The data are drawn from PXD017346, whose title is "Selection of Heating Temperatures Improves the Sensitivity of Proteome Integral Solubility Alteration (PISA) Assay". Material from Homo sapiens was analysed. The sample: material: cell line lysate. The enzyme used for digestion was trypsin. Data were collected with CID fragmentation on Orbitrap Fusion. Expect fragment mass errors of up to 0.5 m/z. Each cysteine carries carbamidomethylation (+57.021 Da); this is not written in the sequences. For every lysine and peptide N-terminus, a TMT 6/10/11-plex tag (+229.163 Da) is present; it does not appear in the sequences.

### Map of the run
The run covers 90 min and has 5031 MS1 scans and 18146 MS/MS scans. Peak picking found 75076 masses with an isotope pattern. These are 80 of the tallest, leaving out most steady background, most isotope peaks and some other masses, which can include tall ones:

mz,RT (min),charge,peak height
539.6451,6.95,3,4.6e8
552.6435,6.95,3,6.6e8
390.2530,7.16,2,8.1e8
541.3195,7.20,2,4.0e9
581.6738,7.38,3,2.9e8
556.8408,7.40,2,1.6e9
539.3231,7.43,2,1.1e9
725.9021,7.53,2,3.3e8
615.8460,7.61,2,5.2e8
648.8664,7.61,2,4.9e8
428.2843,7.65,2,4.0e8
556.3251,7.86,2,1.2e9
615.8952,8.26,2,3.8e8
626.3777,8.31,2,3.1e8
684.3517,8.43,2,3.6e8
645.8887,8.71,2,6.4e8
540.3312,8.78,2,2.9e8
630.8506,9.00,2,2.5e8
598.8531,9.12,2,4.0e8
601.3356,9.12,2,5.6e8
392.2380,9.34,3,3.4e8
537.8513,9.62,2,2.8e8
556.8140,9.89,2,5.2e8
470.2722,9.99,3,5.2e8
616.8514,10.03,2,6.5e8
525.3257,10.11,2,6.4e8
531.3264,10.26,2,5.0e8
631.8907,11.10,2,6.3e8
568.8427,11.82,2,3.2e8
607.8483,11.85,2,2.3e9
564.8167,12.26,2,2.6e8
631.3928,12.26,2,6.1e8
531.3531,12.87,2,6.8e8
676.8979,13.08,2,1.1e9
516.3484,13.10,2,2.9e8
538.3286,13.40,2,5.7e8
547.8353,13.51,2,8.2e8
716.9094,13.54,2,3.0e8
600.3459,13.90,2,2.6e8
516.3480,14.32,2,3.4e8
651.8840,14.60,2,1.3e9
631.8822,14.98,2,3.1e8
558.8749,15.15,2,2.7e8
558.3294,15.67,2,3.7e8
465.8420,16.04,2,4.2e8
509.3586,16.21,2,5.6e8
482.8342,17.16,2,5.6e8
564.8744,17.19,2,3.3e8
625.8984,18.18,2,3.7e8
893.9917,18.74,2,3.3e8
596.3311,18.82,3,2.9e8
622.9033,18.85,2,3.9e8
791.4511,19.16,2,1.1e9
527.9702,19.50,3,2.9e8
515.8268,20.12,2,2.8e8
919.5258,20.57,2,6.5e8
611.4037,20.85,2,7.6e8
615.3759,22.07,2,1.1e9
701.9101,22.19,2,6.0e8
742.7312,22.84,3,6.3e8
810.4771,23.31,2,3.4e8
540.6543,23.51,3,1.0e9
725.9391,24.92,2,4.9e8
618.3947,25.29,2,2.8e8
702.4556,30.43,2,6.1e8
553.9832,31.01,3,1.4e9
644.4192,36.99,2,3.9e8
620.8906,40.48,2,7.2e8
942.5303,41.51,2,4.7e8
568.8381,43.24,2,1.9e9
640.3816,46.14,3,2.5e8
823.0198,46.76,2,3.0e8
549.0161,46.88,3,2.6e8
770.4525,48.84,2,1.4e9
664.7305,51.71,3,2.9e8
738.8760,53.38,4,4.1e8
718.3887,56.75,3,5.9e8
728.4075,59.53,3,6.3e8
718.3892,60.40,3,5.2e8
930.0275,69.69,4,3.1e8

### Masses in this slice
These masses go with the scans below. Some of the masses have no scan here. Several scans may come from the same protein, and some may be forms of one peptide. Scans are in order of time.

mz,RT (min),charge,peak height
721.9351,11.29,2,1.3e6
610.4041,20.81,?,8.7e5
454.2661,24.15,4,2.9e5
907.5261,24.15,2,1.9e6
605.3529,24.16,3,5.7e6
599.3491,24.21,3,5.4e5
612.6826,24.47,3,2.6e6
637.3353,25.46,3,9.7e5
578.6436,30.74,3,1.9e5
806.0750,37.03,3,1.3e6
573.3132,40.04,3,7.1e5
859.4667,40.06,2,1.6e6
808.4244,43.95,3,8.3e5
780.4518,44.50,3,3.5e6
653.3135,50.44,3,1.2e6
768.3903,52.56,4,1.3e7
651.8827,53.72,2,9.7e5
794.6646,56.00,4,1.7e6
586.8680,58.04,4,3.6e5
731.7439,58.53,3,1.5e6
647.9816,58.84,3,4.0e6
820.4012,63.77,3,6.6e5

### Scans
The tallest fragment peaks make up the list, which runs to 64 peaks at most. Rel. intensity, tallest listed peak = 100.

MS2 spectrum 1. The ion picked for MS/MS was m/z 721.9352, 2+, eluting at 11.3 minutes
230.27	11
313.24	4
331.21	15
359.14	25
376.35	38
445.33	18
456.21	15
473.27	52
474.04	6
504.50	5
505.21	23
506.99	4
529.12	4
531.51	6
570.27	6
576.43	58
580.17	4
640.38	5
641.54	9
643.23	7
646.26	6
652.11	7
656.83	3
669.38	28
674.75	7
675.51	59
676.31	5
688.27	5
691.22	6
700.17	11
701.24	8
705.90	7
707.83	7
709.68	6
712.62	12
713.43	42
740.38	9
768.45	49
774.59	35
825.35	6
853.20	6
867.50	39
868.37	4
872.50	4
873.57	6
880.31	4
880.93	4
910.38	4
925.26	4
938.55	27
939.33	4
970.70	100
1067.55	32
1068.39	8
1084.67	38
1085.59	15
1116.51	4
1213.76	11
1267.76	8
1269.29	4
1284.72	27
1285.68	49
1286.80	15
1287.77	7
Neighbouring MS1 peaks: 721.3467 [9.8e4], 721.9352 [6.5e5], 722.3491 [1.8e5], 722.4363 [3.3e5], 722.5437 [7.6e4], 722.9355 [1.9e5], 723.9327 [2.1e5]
Sequence: ENPVVVAEK
Reliability: near certain
Protein: AN1-type zinc finger protein 5 (ZFAND5, O76080)
Fragment ions:
230.27	11	unassigned
313.24	4	unassigned
331.21	15	a1
359.14	25	b1
376.35	38	y1
445.33	18	a2
456.21	15	b2-NH3
473.27	52	b2
474.04	6	unassigned
504.50	5	unassigned
505.21	23	y2
506.99	4	unassigned
529.12	4	unassigned
531.51	6	unassigned
570.27	6	b3
576.43	58	y3
580.17	4	unassigned
640.38	5	unassigned
641.54	9	unassigned
643.23	7	unassigned
646.26	6	unassigned
652.11	7	unassigned
656.83	3	unassigned
669.38	28	b4
674.75	7	unassigned
675.51	59	y4
676.31	5	y4 M+1
688.27	5	unassigned
691.22	6	unassigned
700.17	11	unassigned
701.24	8	unassigned
705.90	7	unassigned
707.83	7	unassigned
709.68	6	unassigned
712.62	12	unassigned
713.43	42	unassigned
740.38	9	a5
768.45	49	b5
774.59	35	y5
825.35	6	unassigned
853.20	6	unassigned
867.50	39	b6
868.37	4	b6 M+1
872.50	4	unassigned
873.57	6	y6
880.31	4	unassigned
880.93	4	unassigned
910.38	4	unassigned
925.26	4	unassigned
938.55	27	b7
939.33	4	unassigned
970.70	100	y7
1067.55	32	b8
1068.39	8	b8 M+1
1084.67	38	y8
1085.59	15	y8 M+1
1116.51	4	unassigned
1213.76	11	unassigned
1267.76	8	unassigned
1269.29	4	unassigned
1284.72	27	unassigned
1285.68	49	unassigned
1286.80	15	unassigned
1287.77	7	unassigned

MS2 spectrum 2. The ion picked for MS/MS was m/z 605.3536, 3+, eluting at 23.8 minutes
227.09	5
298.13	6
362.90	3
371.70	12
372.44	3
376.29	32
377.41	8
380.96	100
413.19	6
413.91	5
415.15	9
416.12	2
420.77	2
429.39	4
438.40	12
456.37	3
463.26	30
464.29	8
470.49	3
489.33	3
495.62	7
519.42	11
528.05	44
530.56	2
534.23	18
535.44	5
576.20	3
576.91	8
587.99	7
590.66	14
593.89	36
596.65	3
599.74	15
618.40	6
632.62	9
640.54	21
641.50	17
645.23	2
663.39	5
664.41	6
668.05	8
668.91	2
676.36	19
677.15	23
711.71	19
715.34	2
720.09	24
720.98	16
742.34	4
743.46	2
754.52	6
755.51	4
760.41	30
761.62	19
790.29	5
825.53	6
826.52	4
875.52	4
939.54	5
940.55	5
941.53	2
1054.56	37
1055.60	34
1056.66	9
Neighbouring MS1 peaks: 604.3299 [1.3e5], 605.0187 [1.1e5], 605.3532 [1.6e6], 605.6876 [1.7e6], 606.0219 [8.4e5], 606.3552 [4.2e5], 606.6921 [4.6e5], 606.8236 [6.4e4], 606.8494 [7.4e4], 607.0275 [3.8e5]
Sequence: LIAINANDPEASK
Reliability: near certain
Protein: Inorganic pyrophosphatase 2, mitochondrial (PPA2, Q9H2U2)
Fragment ions:
227.09	5	unassigned
298.13	6	unassigned
362.90	3	unassigned
371.70	12	unassigned
372.44	3	unassigned
376.29	32	y1
377.41	8	y1 M+1
380.96	100	y5++
413.19	6	unassigned
413.91	5	unassigned
415.15	9	unassigned
416.12	2	unassigned
420.77	2	unassigned
429.39	4	unassigned
438.40	12	y6++ or b2-H2O
456.37	3	b2
463.26	30	y2
464.29	8	y2 M+1
470.49	3	unassigned
489.33	3	unassigned
495.62	7	unassigned
519.42	11	unassigned
528.05	44	b8++
530.56	2	unassigned
534.23	18	y3
535.44	5	unassigned
576.20	3	unassigned
576.91	8	unassigned
587.99	7	y9++
590.66	14	unassigned
593.89	36	unassigned
596.65	3	unassigned
599.74	15	unassigned
618.40	6	unassigned
632.62	9	unassigned
640.54	21	b4 or b10++
641.50	17	unassigned
645.23	2	unassigned
663.39	5	y4
664.41	6	unassigned
668.05	8	unassigned
668.91	2	unassigned
676.36	19	b11++
677.15	23	unassigned
711.71	19	unassigned
715.34	2	unassigned
720.09	24	b12++
720.98	16	unassigned
742.34	4	unassigned
743.46	2	unassigned
754.52	6	b5
755.51	4	unassigned
760.41	30	y5
761.62	19	unassigned
790.29	5	unassigned
825.53	6	b6
826.52	4	b6 M+1
875.52	4	y6
939.54	5	b7
940.55	5	unassigned
941.53	2	unassigned
1054.56	37	b8
1055.60	34	unassigned
1056.66	9	unassigned

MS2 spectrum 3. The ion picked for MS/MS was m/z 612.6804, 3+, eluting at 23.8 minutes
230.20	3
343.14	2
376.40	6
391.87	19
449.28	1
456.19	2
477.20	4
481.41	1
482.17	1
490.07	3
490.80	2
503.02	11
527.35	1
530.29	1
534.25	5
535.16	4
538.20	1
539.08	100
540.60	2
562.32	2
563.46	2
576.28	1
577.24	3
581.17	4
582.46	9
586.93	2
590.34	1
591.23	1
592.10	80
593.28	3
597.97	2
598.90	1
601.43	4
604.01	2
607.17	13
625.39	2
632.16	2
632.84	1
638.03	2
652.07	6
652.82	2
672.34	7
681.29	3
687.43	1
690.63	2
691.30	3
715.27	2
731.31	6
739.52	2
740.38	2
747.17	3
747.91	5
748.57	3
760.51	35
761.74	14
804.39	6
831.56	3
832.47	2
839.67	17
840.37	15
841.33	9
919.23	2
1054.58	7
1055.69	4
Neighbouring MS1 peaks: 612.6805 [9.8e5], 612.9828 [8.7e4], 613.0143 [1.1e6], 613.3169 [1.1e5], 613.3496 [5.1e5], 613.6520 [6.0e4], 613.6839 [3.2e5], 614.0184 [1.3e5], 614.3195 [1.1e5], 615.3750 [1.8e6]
Sequence: LIAINANDPEASK plus a sodium ion in place of a proton (+21.982 Da), site not determined
Reliability: toss-up
Protein: Inorganic pyrophosphatase 2, mitochondrial (PPA2, Q9H2U2), if the peptide is right
Fragment ions:
230.20	3	unassigned
343.14	2	unassigned
376.40	6	y1
391.87	19	unassigned
449.28	1	unassigned
456.19	2	b2
477.20	4	unassigned
481.41	1	unassigned
482.17	1	unassigned
490.07	3	unassigned
490.80	2	unassigned
503.02	11	unassigned
527.35	1	unassigned
530.29	1	unassigned
534.25	5	y3
535.16	4	unassigned
538.20	1	unassigned
539.08	100	b8++
540.60	2	unassigned
562.32	2	unassigned
563.46	2	unassigned
576.28	1	unassigned
577.24	3	unassigned
581.17	4	unassigned
582.46	9	unassigned
586.93	2	unassigned
590.34	1	unassigned
591.23	1	unassigned
592.10	80	unassigned
593.28	3	unassigned
597.97	2	unassigned
598.90	1	unassigned
601.43	4	unassigned
604.01	2	unassigned
607.17	13	p-H2O+++
625.39	2	unassigned
632.16	2	unassigned
632.84	1	unassigned
638.03	2	unassigned
652.07	6	b10++
652.82	2	unassigned
672.34	7	unassigned
681.29	3	unassigned
687.43	1	unassigned
690.63	2	unassigned
691.30	3	unassigned
715.27	2	unassigned
731.31	6	unassigned
739.52	2	unassigned
740.38	2	unassigned
747.17	3	unassigned
747.91	5	unassigned
748.57	3	unassigned
760.51	35	y5
761.74	14	unassigned
804.39	6	unassigned
831.56	3	unassigned
832.47	2	unassigned
839.67	17	unassigned
840.37	15	unassigned
841.33	9	unassigned
919.23	2	unassigned
1054.58	7	unassigned
1055.69	4	unassigned

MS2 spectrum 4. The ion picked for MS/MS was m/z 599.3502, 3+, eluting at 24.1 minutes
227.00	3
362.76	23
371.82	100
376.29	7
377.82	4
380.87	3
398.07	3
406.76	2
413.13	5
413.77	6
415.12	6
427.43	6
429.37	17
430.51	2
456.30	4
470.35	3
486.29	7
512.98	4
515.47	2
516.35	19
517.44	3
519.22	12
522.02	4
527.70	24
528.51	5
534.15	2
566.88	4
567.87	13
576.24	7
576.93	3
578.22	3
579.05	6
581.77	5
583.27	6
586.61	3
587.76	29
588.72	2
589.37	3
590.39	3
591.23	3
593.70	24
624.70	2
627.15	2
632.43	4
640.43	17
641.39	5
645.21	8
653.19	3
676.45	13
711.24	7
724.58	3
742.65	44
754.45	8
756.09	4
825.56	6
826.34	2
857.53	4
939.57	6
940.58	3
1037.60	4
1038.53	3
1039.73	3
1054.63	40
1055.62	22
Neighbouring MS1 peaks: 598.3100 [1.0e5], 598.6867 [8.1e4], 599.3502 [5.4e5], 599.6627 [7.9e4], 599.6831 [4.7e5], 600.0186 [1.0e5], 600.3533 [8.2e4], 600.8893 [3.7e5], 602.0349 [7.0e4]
Against scan 2, this peptide measures about 18.01 Da lighter. The peaks in common include that scan's b2, b5, b6, b7, b8, b8++, b11++ and y1. Moved by the same mass, divided by the ion's charge: that scan's y3 to 516.35, y4 to 645.21, y5 to 742.65, y5++ to 371.82, y6 to 857.53.
Sequence: LIAINANDPEAS(-18.01)K
Reliability: very likely
Protein: Inorganic pyrophosphatase 2, mitochondrial (PPA2, Q9H2U2)
Fragment ions:
227.00	3	unassigned
362.76	23	unassigned
371.82	100	y5++
376.29	7	y1
377.82	4	unassigned
380.87	3	unassigned
398.07	3	unassigned
406.76	2	unassigned
413.13	5	unassigned
413.77	6	unassigned
415.12	6	unassigned
427.43	6	unassigned
429.37	17	y6++
430.51	2	unassigned
456.30	4	b2
470.35	3	unassigned
486.29	7	y7++
512.98	4	unassigned
515.47	2	unassigned
516.35	19	y3
517.44	3	y3 M+1
519.22	12	b8-H2O++ or b8-NH3++
522.02	4	y8++
527.70	24	b8++
528.51	5	unassigned
534.15	2	unassigned
566.88	4	unassigned
567.87	13	unassigned
576.24	7	unassigned
576.93	3	unassigned
578.22	3	unassigned
579.05	6	y9++
581.77	5	unassigned
583.27	6	unassigned
586.61	3	unassigned
587.76	29	unassigned
588.72	2	unassigned
589.37	3	unassigned
590.39	3	unassigned
591.23	3	unassigned
593.70	24	p-H2O+++
624.70	2	unassigned
627.15	2	unassigned
632.43	4	unassigned
640.43	17	b4
641.39	5	b4 M+1
645.21	8	y4
653.19	3	unassigned
676.45	13	b11++
711.24	7	unassigned
724.58	3	unassigned
742.65	44	y5
754.45	8	b5
756.09	4	unassigned
825.56	6	b6
826.34	2	unassigned
857.53	4	y6
939.57	6	b7
940.58	3	b7 M+1
1037.60	4	unassigned
1038.53	3	unassigned
1039.73	3	unassigned
1054.63	40	b8
1055.62	22	b8 M+1

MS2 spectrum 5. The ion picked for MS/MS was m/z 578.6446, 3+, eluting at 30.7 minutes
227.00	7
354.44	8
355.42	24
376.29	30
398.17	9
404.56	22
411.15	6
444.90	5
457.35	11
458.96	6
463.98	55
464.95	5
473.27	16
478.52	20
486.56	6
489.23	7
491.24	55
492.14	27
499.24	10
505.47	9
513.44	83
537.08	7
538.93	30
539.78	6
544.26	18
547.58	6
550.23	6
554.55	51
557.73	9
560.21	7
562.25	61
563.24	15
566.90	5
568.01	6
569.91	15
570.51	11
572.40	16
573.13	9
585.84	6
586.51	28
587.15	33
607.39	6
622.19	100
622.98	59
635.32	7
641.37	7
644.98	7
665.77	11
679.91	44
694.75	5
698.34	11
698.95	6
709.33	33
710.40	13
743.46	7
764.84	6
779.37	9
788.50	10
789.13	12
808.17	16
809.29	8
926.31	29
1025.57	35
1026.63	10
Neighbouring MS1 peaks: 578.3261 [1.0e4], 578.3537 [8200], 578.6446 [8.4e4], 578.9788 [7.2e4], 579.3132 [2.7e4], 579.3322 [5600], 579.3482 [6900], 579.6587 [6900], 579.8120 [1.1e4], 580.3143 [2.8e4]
Sequence: TDYGLM(+15.99)VFADK
Reliability: near certain
Protein: General transcription and DNA repair factor IIH helicase subunit XPD (ERCC2, P18074)
Fragment ions:
227.00	7	unassigned
354.44	8	unassigned
355.42	24	y4++
376.29	30	y1
398.17	9	unassigned
404.56	22	y5++
411.15	6	unassigned
444.90	5	unassigned
457.35	11	unassigned
458.96	6	unassigned
463.98	55	b6++
464.95	5	unassigned
473.27	16	y2-H2O
478.52	20	y6++
486.56	6	unassigned
489.23	7	unassigned
491.24	55	y2
492.14	27	unassigned
499.24	10	unassigned
505.47	9	unassigned
513.44	83	b7++
537.08	7	unassigned
538.93	30	unassigned
539.78	6	unassigned
544.26	18	y3-H2O
547.58	6	unassigned
550.23	6	unassigned
554.55	51	unassigned
557.73	9	unassigned
560.21	7	unassigned
562.25	61	y3
563.24	15	unassigned
566.90	5	unassigned
568.01	6	unassigned
569.91	15	unassigned
570.51	11	unassigned
572.40	16	unassigned
573.13	9	unassigned
585.84	6	unassigned
586.51	28	unassigned
587.15	33	b8++
607.39	6	unassigned
622.19	100	b9++
622.98	59	unassigned
635.32	7	unassigned
641.37	7	unassigned
644.98	7	y9++
665.77	11	unassigned
679.91	44	b10++
694.75	5	unassigned
698.34	11	unassigned
698.95	6	unassigned
709.33	33	y4
710.40	13	y4 M+1
743.46	7	unassigned
764.84	6	unassigned
779.37	9	b5
788.50	10	unassigned
789.13	12	unassigned
808.17	16	unassigned
809.29	8	unassigned
926.31	29	b6
1025.57	35	b7
1026.63	10	b7 M+1

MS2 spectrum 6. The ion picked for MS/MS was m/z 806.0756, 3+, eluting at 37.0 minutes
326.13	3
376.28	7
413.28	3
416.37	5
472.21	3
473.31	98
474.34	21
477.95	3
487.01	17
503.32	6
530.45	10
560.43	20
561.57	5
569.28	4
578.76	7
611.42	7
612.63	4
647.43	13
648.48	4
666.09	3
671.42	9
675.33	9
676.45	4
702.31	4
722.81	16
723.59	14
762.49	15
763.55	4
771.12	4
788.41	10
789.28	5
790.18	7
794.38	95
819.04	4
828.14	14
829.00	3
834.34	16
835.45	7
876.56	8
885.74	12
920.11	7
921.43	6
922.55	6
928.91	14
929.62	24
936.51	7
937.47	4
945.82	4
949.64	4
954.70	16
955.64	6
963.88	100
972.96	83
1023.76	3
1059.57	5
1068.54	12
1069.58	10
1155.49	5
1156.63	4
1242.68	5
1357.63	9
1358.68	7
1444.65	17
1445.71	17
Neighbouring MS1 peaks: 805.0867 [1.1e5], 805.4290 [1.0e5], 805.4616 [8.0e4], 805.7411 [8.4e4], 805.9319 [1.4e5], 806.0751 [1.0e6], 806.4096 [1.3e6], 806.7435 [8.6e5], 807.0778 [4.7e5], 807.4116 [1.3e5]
Sequence: WSPAYSFSSDSPLDSSPK
Reliability: near certain
Protein: Diacylglycerol lipase-beta (DAGLB, Q8NCG7)
Fragment ions:
326.13	3	unassigned
376.28	7	y1
413.28	3	unassigned
416.37	5	b1
472.21	3	unassigned
473.31	98	y2
474.34	21	y2 M+1
477.95	3	unassigned
487.01	17	y7++
503.32	6	b2
530.45	10	y8++
560.43	20	y3
561.57	5	y3 M+1
569.28	4	unassigned
578.76	7	unassigned
611.42	7	unassigned
612.63	4	unassigned
647.43	13	y4
648.48	4	y4 M+1
666.09	3	unassigned
671.42	9	b4
675.33	9	y11++
676.45	4	unassigned
702.31	4	unassigned
722.81	16	b11++
723.59	14	unassigned
762.49	15	y5
763.55	4	y5 M+1
771.12	4	unassigned
788.41	10	unassigned
789.28	5	unassigned
790.18	7	unassigned
794.38	95	unassigned
819.04	4	b13-H2O++
828.14	14	b13++
829.00	3	unassigned
834.34	16	b5
835.45	7	b5 M+1
876.56	8	b14-H2O++
885.74	12	b14++
920.11	7	b15-H2O++
921.43	6	b6
922.55	6	unassigned
928.91	14	b15++
929.62	24	unassigned
936.51	7	unassigned
937.47	4	unassigned
945.82	4	unassigned
949.64	4	unassigned
954.70	16	unassigned
955.64	6	unassigned
963.88	100	b16-H2O++
972.96	83	unassigned
1023.76	3	unassigned
1059.57	5	y8
1068.54	12	b7
1069.58	10	b7 M+1
1155.49	5	b8
1156.63	4	unassigned
1242.68	5	b9
1357.63	9	b10
1358.68	7	b10 M+1
1444.65	17	b11
1445.71	17	b11 M+1

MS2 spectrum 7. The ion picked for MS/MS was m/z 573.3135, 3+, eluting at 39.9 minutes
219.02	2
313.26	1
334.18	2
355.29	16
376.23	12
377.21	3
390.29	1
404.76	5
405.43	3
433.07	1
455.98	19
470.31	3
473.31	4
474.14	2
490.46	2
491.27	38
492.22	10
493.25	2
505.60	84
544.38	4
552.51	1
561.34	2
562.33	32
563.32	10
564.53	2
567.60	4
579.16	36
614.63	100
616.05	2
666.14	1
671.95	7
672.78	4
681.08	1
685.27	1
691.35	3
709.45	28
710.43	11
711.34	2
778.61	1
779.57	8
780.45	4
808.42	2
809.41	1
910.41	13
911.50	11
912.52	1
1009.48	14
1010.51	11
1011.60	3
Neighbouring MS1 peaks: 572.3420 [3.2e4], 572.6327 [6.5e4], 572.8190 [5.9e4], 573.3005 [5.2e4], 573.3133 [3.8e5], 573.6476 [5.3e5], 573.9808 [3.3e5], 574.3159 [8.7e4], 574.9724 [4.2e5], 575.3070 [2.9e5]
Relative to scan 5, the neutral mass is about 15.99 Da lighter. Shared peaks include that scan's y1, y2, y3, y4, y4++ and y5++. Shifted by that mass, divided by the ion's charge: scan 5's b6 to 910.41, b6++ to 455.98, b7 to 1009.48, b7++ to 505.60, b8++ to 579.16.
Sequence: TDYGLMVFADK
Reliability: near certain
Protein: General transcription and DNA repair factor IIH helicase subunit XPD (ERCC2, P18074)
Fragment ions:
219.02	2	unassigned
313.26	1	unassigned
334.18	2	unassigned
355.29	16	y4++
376.23	12	y1
377.21	3	y1 M+1
390.29	1	unassigned
404.76	5	y5++
405.43	3	unassigned
433.07	1	unassigned
455.98	19	b6++
470.31	3	y6++
473.31	4	y2-H2O
474.14	2	unassigned
490.46	2	unassigned
491.27	38	y2
492.22	10	y2 M+1
493.25	2	unassigned
505.60	84	b7++
544.38	4	y3-H2O
552.51	1	unassigned
561.34	2	unassigned
562.33	32	y3
563.32	10	y3 M+1
564.53	2	unassigned
567.60	4	p-H2O+++
579.16	36	b8++
614.63	100	b9++
616.05	2	unassigned
666.14	1	unassigned
671.95	7	b10++
672.78	4	unassigned
681.08	1	unassigned
685.27	1	unassigned
691.35	3	y4-H2O
709.45	28	y4
710.43	11	y4 M+1
711.34	2	unassigned
778.61	1	unassigned
779.57	8	unassigned
780.45	4	unassigned
808.42	2	y5
809.41	1	y5 M+1
910.41	13	b6
911.50	11	unassigned
912.52	1	unassigned
1009.48	14	b7
1010.51	11	b7 M+1
1011.60	3	unassigned

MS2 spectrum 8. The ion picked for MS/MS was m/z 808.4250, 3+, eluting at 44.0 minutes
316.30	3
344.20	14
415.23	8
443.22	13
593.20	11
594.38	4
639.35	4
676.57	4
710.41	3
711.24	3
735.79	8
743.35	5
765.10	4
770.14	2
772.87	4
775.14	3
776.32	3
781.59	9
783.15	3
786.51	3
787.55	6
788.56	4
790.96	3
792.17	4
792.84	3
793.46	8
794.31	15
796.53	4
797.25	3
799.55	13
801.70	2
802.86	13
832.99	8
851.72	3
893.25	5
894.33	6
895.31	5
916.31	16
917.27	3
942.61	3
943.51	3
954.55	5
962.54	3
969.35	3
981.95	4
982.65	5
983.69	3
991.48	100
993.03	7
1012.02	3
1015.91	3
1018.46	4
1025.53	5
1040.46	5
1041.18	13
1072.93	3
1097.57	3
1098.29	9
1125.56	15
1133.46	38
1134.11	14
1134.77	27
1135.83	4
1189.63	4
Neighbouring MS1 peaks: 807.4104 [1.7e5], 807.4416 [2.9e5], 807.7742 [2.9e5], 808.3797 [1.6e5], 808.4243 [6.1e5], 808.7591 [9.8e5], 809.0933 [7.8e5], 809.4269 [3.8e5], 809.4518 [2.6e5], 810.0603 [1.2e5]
Sequence: NVPVAALPVTQQMTEMSISR + a sodium ion in place of a proton (+21.982 Da) (site open)
Reliability: toss-up
Protein: AN1-type zinc finger protein 5 (ZFAND5, O76080), if the peptide is right
Fragment ions:
316.30	3	unassigned
344.20	14	b1
415.23	8	a2
443.22	13	b2
593.20	11	y5
594.38	4	y5 M+1
639.35	4	b4
676.57	4	unassigned
710.41	3	b5
711.24	3	unassigned
735.79	8	unassigned
743.35	5	unassigned
765.10	4	unassigned
770.14	2	unassigned
772.87	4	unassigned
775.14	3	unassigned
776.32	3	unassigned
781.59	9	unassigned
783.15	3	unassigned
786.51	3	unassigned
787.55	6	unassigned
788.56	4	unassigned
790.96	3	unassigned
792.17	4	unassigned
792.84	3	unassigned
793.46	8	unassigned
794.31	15	unassigned
796.53	4	unassigned
797.25	3	unassigned
799.55	13	unassigned
801.70	2	unassigned
802.86	13	unassigned
832.99	8	unassigned
851.72	3	unassigned
893.25	5	unassigned
894.33	6	unassigned
895.31	5	unassigned
916.31	16	b15++
917.27	3	unassigned
942.61	3	y17++
943.51	3	unassigned
954.55	5	unassigned
962.54	3	unassigned
969.35	3	unassigned
981.95	4	unassigned
982.65	5	unassigned
983.69	3	unassigned
991.48	100	b8 or y18++
993.03	7	unassigned
1012.02	3	unassigned
1015.91	3	unassigned
1018.46	4	unassigned
1025.53	5	unassigned
1040.46	5	y19++
1041.18	13	unassigned
1072.93	3	unassigned
1097.57	3	unassigned
1098.29	9	unassigned
1125.56	15	b19++
1133.46	38	unassigned
1134.11	14	unassigned
1134.77	27	unassigned
1135.83	4	unassigned
1189.63	4	unassigned

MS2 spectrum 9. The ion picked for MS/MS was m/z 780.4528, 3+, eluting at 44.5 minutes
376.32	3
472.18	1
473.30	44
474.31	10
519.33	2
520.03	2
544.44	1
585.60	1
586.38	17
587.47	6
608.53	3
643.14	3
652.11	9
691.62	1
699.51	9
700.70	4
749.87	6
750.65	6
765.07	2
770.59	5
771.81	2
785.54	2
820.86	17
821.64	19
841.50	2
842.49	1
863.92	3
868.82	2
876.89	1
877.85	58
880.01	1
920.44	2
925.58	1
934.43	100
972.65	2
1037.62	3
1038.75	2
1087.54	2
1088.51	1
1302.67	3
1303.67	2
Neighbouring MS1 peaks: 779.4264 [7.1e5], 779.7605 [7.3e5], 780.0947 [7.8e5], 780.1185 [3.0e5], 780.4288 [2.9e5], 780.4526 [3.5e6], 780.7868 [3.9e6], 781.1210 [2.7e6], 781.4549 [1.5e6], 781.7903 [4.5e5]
Sequence: DHYTLIDQSPVAAILPK
Reliability: near certain
Protein: Ectonucleotide pyrophosphatase/phosphodiesterase family member 5 (ENPP5, Q9UJA9)
Fragment ions:
376.32	3	y1
472.18	1	unassigned
473.30	44	y2
474.31	10	y2 M+1
519.33	2	y8++
520.03	2	unassigned
544.44	1	unassigned
585.60	1	unassigned
586.38	17	y3
587.47	6	y3 M+1
608.53	3	b8++
643.14	3	unassigned
652.11	9	b9++
691.62	1	unassigned
699.51	9	y4
700.70	4	y4 M+1
749.87	6	b11++
750.65	6	unassigned
765.07	2	unassigned
770.59	5	y5
771.81	2	unassigned
785.54	2	unassigned
820.86	17	b13++
821.64	19	unassigned
841.50	2	unassigned
842.49	1	unassigned
863.92	3	unassigned
868.82	2	unassigned
876.89	1	unassigned
877.85	58	b14++
880.01	1	unassigned
920.44	2	unassigned
925.58	1	unassigned
934.43	100	b15++
972.65	2	b6
1037.62	3	y8
1038.75	2	y8 M+1
1087.54	2	b7
1088.51	1	b7 M+1
1302.67	3	b9
1303.67	2	b9 M+1

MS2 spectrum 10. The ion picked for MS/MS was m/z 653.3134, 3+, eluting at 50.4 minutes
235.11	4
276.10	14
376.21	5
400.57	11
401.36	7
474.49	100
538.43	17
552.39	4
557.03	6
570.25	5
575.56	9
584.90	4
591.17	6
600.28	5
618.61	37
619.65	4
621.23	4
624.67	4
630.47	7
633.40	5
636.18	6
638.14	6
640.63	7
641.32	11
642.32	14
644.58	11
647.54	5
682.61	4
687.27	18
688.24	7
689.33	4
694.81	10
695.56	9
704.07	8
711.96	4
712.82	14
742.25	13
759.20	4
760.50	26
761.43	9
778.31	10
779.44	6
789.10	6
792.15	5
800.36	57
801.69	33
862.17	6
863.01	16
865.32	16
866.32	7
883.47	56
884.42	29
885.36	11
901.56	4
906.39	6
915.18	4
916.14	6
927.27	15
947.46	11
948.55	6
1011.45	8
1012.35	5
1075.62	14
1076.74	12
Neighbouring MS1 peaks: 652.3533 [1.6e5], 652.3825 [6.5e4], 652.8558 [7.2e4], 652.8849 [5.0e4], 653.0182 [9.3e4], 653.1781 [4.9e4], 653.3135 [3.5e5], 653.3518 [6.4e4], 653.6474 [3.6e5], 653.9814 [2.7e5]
Sequence: CPEALFQPSFLGM(+15.99)ES
Reliability: very likely
Protein: Actin, cytoplasmic 2 (ACTG1, P63261) (or a close relative)
Fragment ions:
235.11	4	y2
276.10	14	unassigned
376.21	5	unassigned
400.57	11	unassigned
401.36	7	unassigned
474.49	100	b6++
538.43	17	b7++
552.39	4	unassigned
557.03	6	unassigned
570.25	5	unassigned
575.56	9	unassigned
584.90	4	unassigned
591.17	6	unassigned
600.28	5	unassigned
618.61	37	unassigned
619.65	4	unassigned
621.23	4	unassigned
624.67	4	unassigned
630.47	7	b9++
633.40	5	unassigned
636.18	6	unassigned
638.14	6	unassigned
640.63	7	unassigned
641.32	11	unassigned
642.32	14	unassigned
644.58	11	unassigned
647.54	5	unassigned
682.61	4	unassigned
687.27	18	b4
688.24	7	b4 M+1
689.33	4	unassigned
694.81	10	b10-H2O++
695.56	9	unassigned
704.07	8	b10++
711.96	4	unassigned
712.82	14	unassigned
742.25	13	unassigned
759.20	4	unassigned
760.50	26	b11++
761.43	9	unassigned
778.31	10	unassigned
779.44	6	unassigned
789.10	6	unassigned
792.15	5	unassigned
800.36	57	b5
801.69	33	unassigned
862.17	6	unassigned
863.01	16	unassigned
865.32	16	y8-H2O
866.32	7	y8-H2O M+1
883.47	56	y8
884.42	29	y8 M+1
885.36	11	unassigned
901.56	4	unassigned
906.39	6	unassigned
915.18	4	unassigned
916.14	6	unassigned
927.27	15	b14++
947.46	11	b6
948.55	6	b6 M+1
1011.45	8	y9
1012.35	5	y9 M+1
1075.62	14	b7
1076.74	12	b7 M+1

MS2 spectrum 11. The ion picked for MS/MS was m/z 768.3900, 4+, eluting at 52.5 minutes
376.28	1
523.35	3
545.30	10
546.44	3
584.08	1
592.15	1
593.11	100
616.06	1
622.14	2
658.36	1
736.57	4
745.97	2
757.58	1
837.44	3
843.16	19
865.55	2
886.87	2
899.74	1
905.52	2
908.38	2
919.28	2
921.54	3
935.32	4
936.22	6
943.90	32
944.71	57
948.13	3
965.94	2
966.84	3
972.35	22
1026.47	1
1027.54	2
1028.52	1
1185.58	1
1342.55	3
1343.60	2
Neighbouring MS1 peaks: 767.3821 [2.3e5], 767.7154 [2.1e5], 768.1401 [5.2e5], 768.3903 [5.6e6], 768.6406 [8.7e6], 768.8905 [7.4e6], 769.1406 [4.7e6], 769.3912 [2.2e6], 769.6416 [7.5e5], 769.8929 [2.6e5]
Sequence: SLDLFNCEVTNLNDYRENVFK + a sodium ion in place of a proton (+21.982 Da) (site open)
Reliability: toss-up
Protein: Acidic leucine-rich nuclear phosphoprotein 32 family member A (ANP32A, P39687), if the peptide is right
Fragment ions:
376.28	1	unassigned
523.35	3	y2
545.30	10	b3
546.44	3	b3 M+1
584.08	1	unassigned
592.15	1	unassigned
593.11	100	y7++
616.06	1	unassigned
622.14	2	unassigned
658.36	1	unassigned
736.57	4	y4
745.97	2	unassigned
757.58	1	unassigned
837.44	3	unassigned
843.16	19	y18+++
865.55	2	y5
886.87	2	unassigned
899.74	1	unassigned
905.52	2	unassigned
908.38	2	unassigned
919.28	2	unassigned
921.54	3	unassigned
935.32	4	unassigned
936.22	6	unassigned
943.90	32	b14++
944.71	57	unassigned
948.13	3	unassigned
965.94	2	unassigned
966.84	3	unassigned
972.35	22	unassigned
1026.47	1	unassigned
1027.54	2	unassigned
1028.52	1	unassigned
1185.58	1	unassigned
1342.55	3	unassigned
1343.60	2	unassigned

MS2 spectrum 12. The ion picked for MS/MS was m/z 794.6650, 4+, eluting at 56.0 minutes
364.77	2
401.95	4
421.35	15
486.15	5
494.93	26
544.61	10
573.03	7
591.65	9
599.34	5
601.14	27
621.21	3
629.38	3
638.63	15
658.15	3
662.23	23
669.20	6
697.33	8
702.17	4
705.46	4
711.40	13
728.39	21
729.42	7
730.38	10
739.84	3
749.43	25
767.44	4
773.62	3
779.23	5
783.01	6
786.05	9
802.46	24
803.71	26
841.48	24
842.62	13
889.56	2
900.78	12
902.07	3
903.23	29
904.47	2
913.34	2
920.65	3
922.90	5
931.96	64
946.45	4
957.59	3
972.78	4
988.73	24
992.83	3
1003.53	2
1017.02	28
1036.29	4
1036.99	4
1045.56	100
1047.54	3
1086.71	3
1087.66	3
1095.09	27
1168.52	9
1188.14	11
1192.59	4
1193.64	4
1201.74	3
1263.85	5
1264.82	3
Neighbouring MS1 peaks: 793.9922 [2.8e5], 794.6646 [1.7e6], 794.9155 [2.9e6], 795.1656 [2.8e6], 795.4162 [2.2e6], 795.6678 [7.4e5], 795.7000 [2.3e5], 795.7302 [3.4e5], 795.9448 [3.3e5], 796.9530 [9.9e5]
Sequence: AAGGIELFVGGIGPDGHIAFNEPGSSLVSR with a sodium ion in place of a proton (+21.982 Da) (unlocalised)
Reliability: very likely
Protein: Glucosamine-6-phosphate deaminase 1 (GNPDA1, P46926)
Fragment ions:
364.77	2	unassigned
401.95	4	unassigned
421.35	15	b7++
486.15	5	unassigned
494.93	26	b8++
544.61	10	unassigned
573.03	7	unassigned
591.65	9	unassigned
599.34	5	b5
601.14	27	unassigned
621.21	3	unassigned
629.38	3	unassigned
638.63	15	unassigned
658.15	3	unassigned
662.23	23	unassigned
669.20	6	unassigned
697.33	8	unassigned
702.17	4	unassigned
705.46	4	y7
711.40	13	unassigned
728.39	21	b6
729.42	7	b6 M+1
730.38	10	y22+++
739.84	3	unassigned
749.43	25	unassigned
767.44	4	unassigned
773.62	3	unassigned
779.23	5	unassigned
783.01	6	unassigned
786.05	9	y15++
802.46	24	y8
803.71	26	b15++
841.48	24	b7
842.62	13	b7 M+1
889.56	2	unassigned
900.78	12	b17++
902.07	3	unassigned
903.23	29	y17++
904.47	2	unassigned
913.34	2	unassigned
920.65	3	unassigned
922.90	5	unassigned
931.96	64	unassigned
946.45	4	unassigned
957.59	3	unassigned
972.78	4	unassigned
988.73	24	unassigned
992.83	3	unassigned
1003.53	2	unassigned
1017.02	28	unassigned
1036.29	4	unassigned
1036.99	4	unassigned
1045.56	100	y10
1047.54	3	unassigned
1086.71	3	unassigned
1087.66	3	b9
1095.09	27	unassigned
1168.52	9	y23++
1188.14	11	unassigned
1192.59	4	y11
1193.64	4	y11 M+1
1201.74	3	b11
1263.85	5	unassigned
1264.82	3	unassigned

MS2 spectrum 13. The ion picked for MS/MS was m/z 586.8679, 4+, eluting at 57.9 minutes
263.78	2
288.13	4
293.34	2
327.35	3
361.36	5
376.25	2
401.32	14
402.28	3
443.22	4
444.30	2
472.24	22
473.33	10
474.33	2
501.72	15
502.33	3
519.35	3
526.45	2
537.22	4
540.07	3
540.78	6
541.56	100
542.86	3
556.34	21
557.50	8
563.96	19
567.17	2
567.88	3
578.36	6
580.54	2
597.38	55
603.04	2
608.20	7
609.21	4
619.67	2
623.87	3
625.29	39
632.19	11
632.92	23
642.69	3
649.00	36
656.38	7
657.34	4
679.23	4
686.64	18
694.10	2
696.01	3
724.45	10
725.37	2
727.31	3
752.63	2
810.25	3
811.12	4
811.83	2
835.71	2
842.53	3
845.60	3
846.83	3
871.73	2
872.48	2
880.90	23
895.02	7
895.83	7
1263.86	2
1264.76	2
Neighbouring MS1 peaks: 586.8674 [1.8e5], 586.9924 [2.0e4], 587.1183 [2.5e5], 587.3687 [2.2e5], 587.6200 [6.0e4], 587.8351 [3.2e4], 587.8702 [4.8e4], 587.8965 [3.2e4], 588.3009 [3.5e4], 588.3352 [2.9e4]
Sequence: AAALPAKPPNLDAALALLR
Reliability: near certain
Protein: Protein FAM89A (FAM89A, Q96GI7)
Fragment ions:
263.78	2	unassigned
288.13	4	y2
293.34	2	y5++
327.35	3	unassigned
361.36	5	unassigned
376.25	2	unassigned
401.32	14	y3
402.28	3	y3 M+1
443.22	4	b3
444.30	2	unassigned
472.24	22	y4
473.33	10	unassigned
474.33	2	unassigned
501.72	15	unassigned
502.33	3	unassigned
519.35	3	unassigned
526.45	2	unassigned
537.22	4	unassigned
540.07	3	unassigned
540.78	6	unassigned
541.56	100	b7++
542.86	3	unassigned
556.34	21	b4
557.50	8	b4 M+1
563.96	19	unassigned
567.17	2	unassigned
567.88	3	unassigned
578.36	6	unassigned
580.54	2	unassigned
597.38	55	y15+++
603.04	2	unassigned
608.20	7	unassigned
609.21	4	unassigned
619.67	2	unassigned
623.87	3	unassigned
625.29	39	unassigned
632.19	11	y12++
632.92	23	unassigned
642.69	3	unassigned
649.00	36	unassigned
656.38	7	y6
657.34	4	unassigned
679.23	4	unassigned
686.64	18	b10-H2O++
694.10	2	unassigned
696.01	3	unassigned
724.45	10	b6
725.37	2	b6 M+1
727.31	3	unassigned
752.63	2	unassigned
810.25	3	unassigned
811.12	4	y13++
811.83	2	unassigned
835.71	2	unassigned
842.53	3	y8
845.60	3	unassigned
846.83	3	unassigned
871.73	2	unassigned
872.48	2	unassigned
880.90	23	b14++
895.02	7	y15++
895.83	7	unassigned
1263.86	2	unassigned
1264.76	2	unassigned

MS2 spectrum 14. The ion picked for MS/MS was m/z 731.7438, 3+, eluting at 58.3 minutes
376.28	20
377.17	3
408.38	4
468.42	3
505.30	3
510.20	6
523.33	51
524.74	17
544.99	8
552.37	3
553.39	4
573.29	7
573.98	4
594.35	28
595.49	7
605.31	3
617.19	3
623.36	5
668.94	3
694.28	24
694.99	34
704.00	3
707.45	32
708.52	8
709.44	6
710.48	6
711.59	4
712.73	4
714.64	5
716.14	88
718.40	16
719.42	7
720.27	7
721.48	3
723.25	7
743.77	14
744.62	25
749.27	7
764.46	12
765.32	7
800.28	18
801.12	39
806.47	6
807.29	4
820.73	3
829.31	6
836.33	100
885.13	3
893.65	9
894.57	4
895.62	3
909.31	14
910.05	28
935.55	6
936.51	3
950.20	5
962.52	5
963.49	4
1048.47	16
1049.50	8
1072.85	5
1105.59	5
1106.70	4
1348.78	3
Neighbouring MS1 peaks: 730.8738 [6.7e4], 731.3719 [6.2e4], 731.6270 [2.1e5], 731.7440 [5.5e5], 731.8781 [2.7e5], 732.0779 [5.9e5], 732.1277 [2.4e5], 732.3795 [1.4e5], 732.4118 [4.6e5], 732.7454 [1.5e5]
Sequence: M(+15.99)DGSIWLGPNAVLAFK
Reliability: near certain
Protein: L-2-hydroxyglutarate dehydrogenase, mitochondrial (L2HGDH, Q9H9P8)
Fragment ions:
376.28	20	y1
377.17	3	unassigned
408.38	4	unassigned
468.42	3	unassigned
505.30	3	y2-H2O
510.20	6	unassigned
523.33	51	y2
524.74	17	b7++
544.99	8	unassigned
552.37	3	unassigned
553.39	4	b8++
573.29	7	y9++
573.98	4	unassigned
594.35	28	y3
595.49	7	y3 M+1
605.31	3	unassigned
617.19	3	unassigned
623.36	5	unassigned
668.94	3	unassigned
694.28	24	b11++
694.99	34	unassigned
704.00	3	unassigned
707.45	32	y4
708.52	8	y4 M+1
709.44	6	unassigned
710.48	6	unassigned
711.59	4	unassigned
712.73	4	unassigned
714.64	5	unassigned
716.14	88	unassigned
718.40	16	unassigned
719.42	7	unassigned
720.27	7	unassigned
721.48	3	unassigned
723.25	7	unassigned
743.77	14	b12++
744.62	25	unassigned
749.27	7	b5
764.46	12	unassigned
765.32	7	unassigned
800.28	18	b13++
801.12	39	unassigned
806.47	6	y5
807.29	4	unassigned
820.73	3	unassigned
829.31	6	unassigned
836.33	100	b14++
885.13	3	unassigned
893.65	9	unassigned
894.57	4	unassigned
895.62	3	unassigned
909.31	14	y15++ or b15++
910.05	28	unassigned
935.55	6	b6
936.51	3	b6 M+1
950.20	5	unassigned
962.52	5	unassigned
963.49	4	unassigned
1048.47	16	b7
1049.50	8	b7 M+1
1072.85	5	unassigned
1105.59	5	b8
1106.70	4	b8 M+1
1348.78	3	unassigned

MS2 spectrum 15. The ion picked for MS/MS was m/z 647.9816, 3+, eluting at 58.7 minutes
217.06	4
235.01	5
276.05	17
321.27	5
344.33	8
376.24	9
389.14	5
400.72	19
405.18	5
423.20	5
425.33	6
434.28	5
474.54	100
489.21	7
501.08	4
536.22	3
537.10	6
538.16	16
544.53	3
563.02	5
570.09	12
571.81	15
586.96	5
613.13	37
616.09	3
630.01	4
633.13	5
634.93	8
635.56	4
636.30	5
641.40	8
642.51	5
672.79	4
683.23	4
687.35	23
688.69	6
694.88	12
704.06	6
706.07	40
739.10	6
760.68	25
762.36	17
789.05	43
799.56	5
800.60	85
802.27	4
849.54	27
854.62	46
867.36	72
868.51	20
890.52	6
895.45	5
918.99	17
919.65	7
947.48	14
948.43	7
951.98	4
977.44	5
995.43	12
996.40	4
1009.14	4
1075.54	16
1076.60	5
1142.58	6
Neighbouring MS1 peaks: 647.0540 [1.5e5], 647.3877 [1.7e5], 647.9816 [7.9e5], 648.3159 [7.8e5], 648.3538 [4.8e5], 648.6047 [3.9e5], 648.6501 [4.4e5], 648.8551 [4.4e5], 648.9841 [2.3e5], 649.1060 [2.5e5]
Compared with scan 10, the neutral mass is about 16.00 Da lighter. The peaks in common include scan 10's b4, b5, b6, b7, b7++, b11++ and y2. Moved by the same mass, divided by the ion's charge: scan 10's b14++ to 918.99, y8 to 867.36, y9 to 995.43.
Sequence: CPEALFQPSFLGMES
Reliability: near certain
Protein: Actin, cytoplasmic 2 (ACTG1, P63261) (or a close relative)
Fragment ions:
217.06	4	y2-H2O
235.01	5	y2
276.05	17	unassigned
321.27	5	unassigned
344.33	8	b4++
376.24	9	unassigned
389.14	5	unassigned
400.72	19	b5++
405.18	5	y4-H2O
423.20	5	y4
425.33	6	unassigned
434.28	5	unassigned
474.54	100	unassigned
489.21	7	unassigned
501.08	4	unassigned
536.22	3	y5
537.10	6	unassigned
538.16	16	b7++
544.53	3	unassigned
563.02	5	unassigned
570.09	12	unassigned
571.81	15	unassigned
586.96	5	b8++
613.13	37	unassigned
616.09	3	unassigned
630.01	4	unassigned
633.13	5	unassigned
634.93	8	unassigned
635.56	4	unassigned
636.30	5	unassigned
641.40	8	unassigned
642.51	5	unassigned
672.79	4	unassigned
683.23	4	y6
687.35	23	b4
688.69	6	unassigned
694.88	12	b10-H2O++
704.06	6	unassigned
706.07	40	unassigned
739.10	6	unassigned
760.68	25	b11++
762.36	17	unassigned
789.05	43	b12++
799.56	5	unassigned
800.60	85	b5
802.27	4	unassigned
849.54	27	unassigned
854.62	46	b13++
867.36	72	y8
868.51	20	y8 M+1
890.52	6	unassigned
895.45	5	unassigned
918.99	17	b14++
919.65	7	unassigned
947.48	14	b6
948.43	7	b6 M+1
951.98	4	unassigned
977.44	5	y9-H2O
995.43	12	y9
996.40	4	y9 M+1
1009.14	4	unassigned
1075.54	16	b7
1076.60	5	b7 M+1
1142.58	6	y10

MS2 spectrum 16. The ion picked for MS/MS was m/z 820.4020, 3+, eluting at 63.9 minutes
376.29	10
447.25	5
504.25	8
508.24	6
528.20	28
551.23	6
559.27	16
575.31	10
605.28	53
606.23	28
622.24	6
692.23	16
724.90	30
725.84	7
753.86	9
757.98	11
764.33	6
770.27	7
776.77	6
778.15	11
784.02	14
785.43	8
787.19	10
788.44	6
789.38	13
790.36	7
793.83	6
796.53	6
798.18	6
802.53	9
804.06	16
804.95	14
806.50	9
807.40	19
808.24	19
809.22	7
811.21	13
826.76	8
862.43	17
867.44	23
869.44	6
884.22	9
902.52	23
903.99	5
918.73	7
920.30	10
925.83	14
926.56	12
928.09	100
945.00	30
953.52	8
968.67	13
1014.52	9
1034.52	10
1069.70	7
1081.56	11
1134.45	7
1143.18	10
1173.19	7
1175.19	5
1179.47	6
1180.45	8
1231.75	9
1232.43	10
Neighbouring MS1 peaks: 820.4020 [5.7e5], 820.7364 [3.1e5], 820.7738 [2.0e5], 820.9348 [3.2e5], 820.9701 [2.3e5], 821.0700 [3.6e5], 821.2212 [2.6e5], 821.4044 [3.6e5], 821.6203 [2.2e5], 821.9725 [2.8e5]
Sequence: GLQPLEFSDCYLDSPWFR
Reliability: near certain
Protein: Rho GTPase-activating protein 10 (ARHGAP10, A1A4S6)
Fragment ions:
376.29	10	unassigned
447.25	5	unassigned
504.25	8	unassigned
508.24	6	y3
528.20	28	b3
551.23	6	unassigned
559.27	16	unassigned
575.31	10	unassigned
605.28	53	y4
606.23	28	y4 M+1
622.24	6	y9++
692.23	16	y5
724.90	30	unassigned
725.84	7	unassigned
753.86	9	unassigned
757.98	11	unassigned
764.33	6	unassigned
770.27	7	b11++
776.77	6	unassigned
778.15	11	unassigned
784.02	14	unassigned
785.43	8	unassigned
787.19	10	unassigned
788.44	6	unassigned
789.38	13	y6-H2O
790.36	7	unassigned
793.83	6	unassigned
796.53	6	unassigned
798.18	6	unassigned
802.53	9	unassigned
804.06	16	unassigned
804.95	14	unassigned
806.50	9	unassigned
807.40	19	y6
808.24	19	unassigned
809.22	7	unassigned
811.21	13	unassigned
826.76	8	b12++
862.43	17	unassigned
867.44	23	b6
869.44	6	unassigned
884.22	9	unassigned
902.52	23	unassigned
903.99	5	unassigned
918.73	7	unassigned
920.30	10	y7
925.83	14	unassigned
926.56	12	unassigned
928.09	100	b14++
945.00	30	unassigned
953.52	8	unassigned
968.67	13	unassigned
1014.52	9	b7
1034.52	10	unassigned
1069.70	7	b16++
1081.56	11	unassigned
1134.45	7	unassigned
1143.18	10	b17++
1173.19	7	unassigned
1175.19	5	unassigned
1179.47	6	unassigned
1180.45	8	unassigned
1231.75	9	unassigned
1232.43	10	unassigned

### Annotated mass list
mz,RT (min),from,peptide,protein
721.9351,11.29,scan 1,ENPVVVAEK,ZFAND5
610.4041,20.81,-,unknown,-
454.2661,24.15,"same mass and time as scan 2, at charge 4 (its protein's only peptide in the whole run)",LIAINANDPEASK,PPA2 (rests on one peptide)
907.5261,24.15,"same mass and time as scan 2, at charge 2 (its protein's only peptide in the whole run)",LIAINANDPEASK,PPA2 (rests on one peptide)
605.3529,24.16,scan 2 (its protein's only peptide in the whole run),LIAINANDPEASK,PPA2 (rests on one peptide)
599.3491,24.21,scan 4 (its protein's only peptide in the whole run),LIAINANDPEAS(-18.01)K,PPA2 (rests on one peptide)
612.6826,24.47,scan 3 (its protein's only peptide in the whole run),LIAINANDPEASK with a sodium ion in place of a proton (+21.982 Da); the site is not settled (only a guess),"PPA2, if the peptide is right (rests on one peptide)"
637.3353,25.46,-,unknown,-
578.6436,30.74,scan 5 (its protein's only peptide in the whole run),TDYGLM(+15.99)VFADK,ERCC2 (rests on one peptide)
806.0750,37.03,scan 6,WSPAYSFSSDSPLDSSPK,DAGLB
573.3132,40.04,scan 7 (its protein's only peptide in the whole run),TDYGLMVFADK,ERCC2 (rests on one peptide)
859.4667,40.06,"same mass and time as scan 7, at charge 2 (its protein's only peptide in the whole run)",TDYGLMVFADK,ERCC2 (rests on one peptide)
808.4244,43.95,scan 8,"NVPVAALPVTQQMTEMSISR, carrying a sodium ion in place of a proton (+21.982 Da) at an undetermined site (only a guess)","ZFAND5, if the peptide is right"
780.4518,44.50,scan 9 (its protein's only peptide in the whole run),DHYTLIDQSPVAAILPK,ENPP5 (rests on one peptide)
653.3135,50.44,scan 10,CPEALFQPSFLGM(+15.99)ES,ACTG1 (or a close relative)
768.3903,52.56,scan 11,"SLDLFNCEVTNLNDYRENVFK and a sodium ion in place of a proton (+21.982 Da), position not fixed by the fragments (only a guess)","ANP32A, if the peptide is right"
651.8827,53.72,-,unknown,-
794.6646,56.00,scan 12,"AAGGIELFVGGIGPDGHIAFNEPGSSLVSR plus a sodium ion in place of a proton (+21.982 Da), site not determined",GNPDA1
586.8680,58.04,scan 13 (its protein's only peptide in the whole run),AAALPAKPPNLDAALALLR,FAM89A (rests on one peptide)
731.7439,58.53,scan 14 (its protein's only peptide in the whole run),M(+15.99)DGSIWLGPNAVLAFK,L2HGDH (rests on one peptide)
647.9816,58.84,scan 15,CPEALFQPSFLGMES,ACTG1 (or a close relative)
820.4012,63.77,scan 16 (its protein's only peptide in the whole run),GLQPLEFSDCYLDSPWFR,ARHGAP10 (rests on one peptide)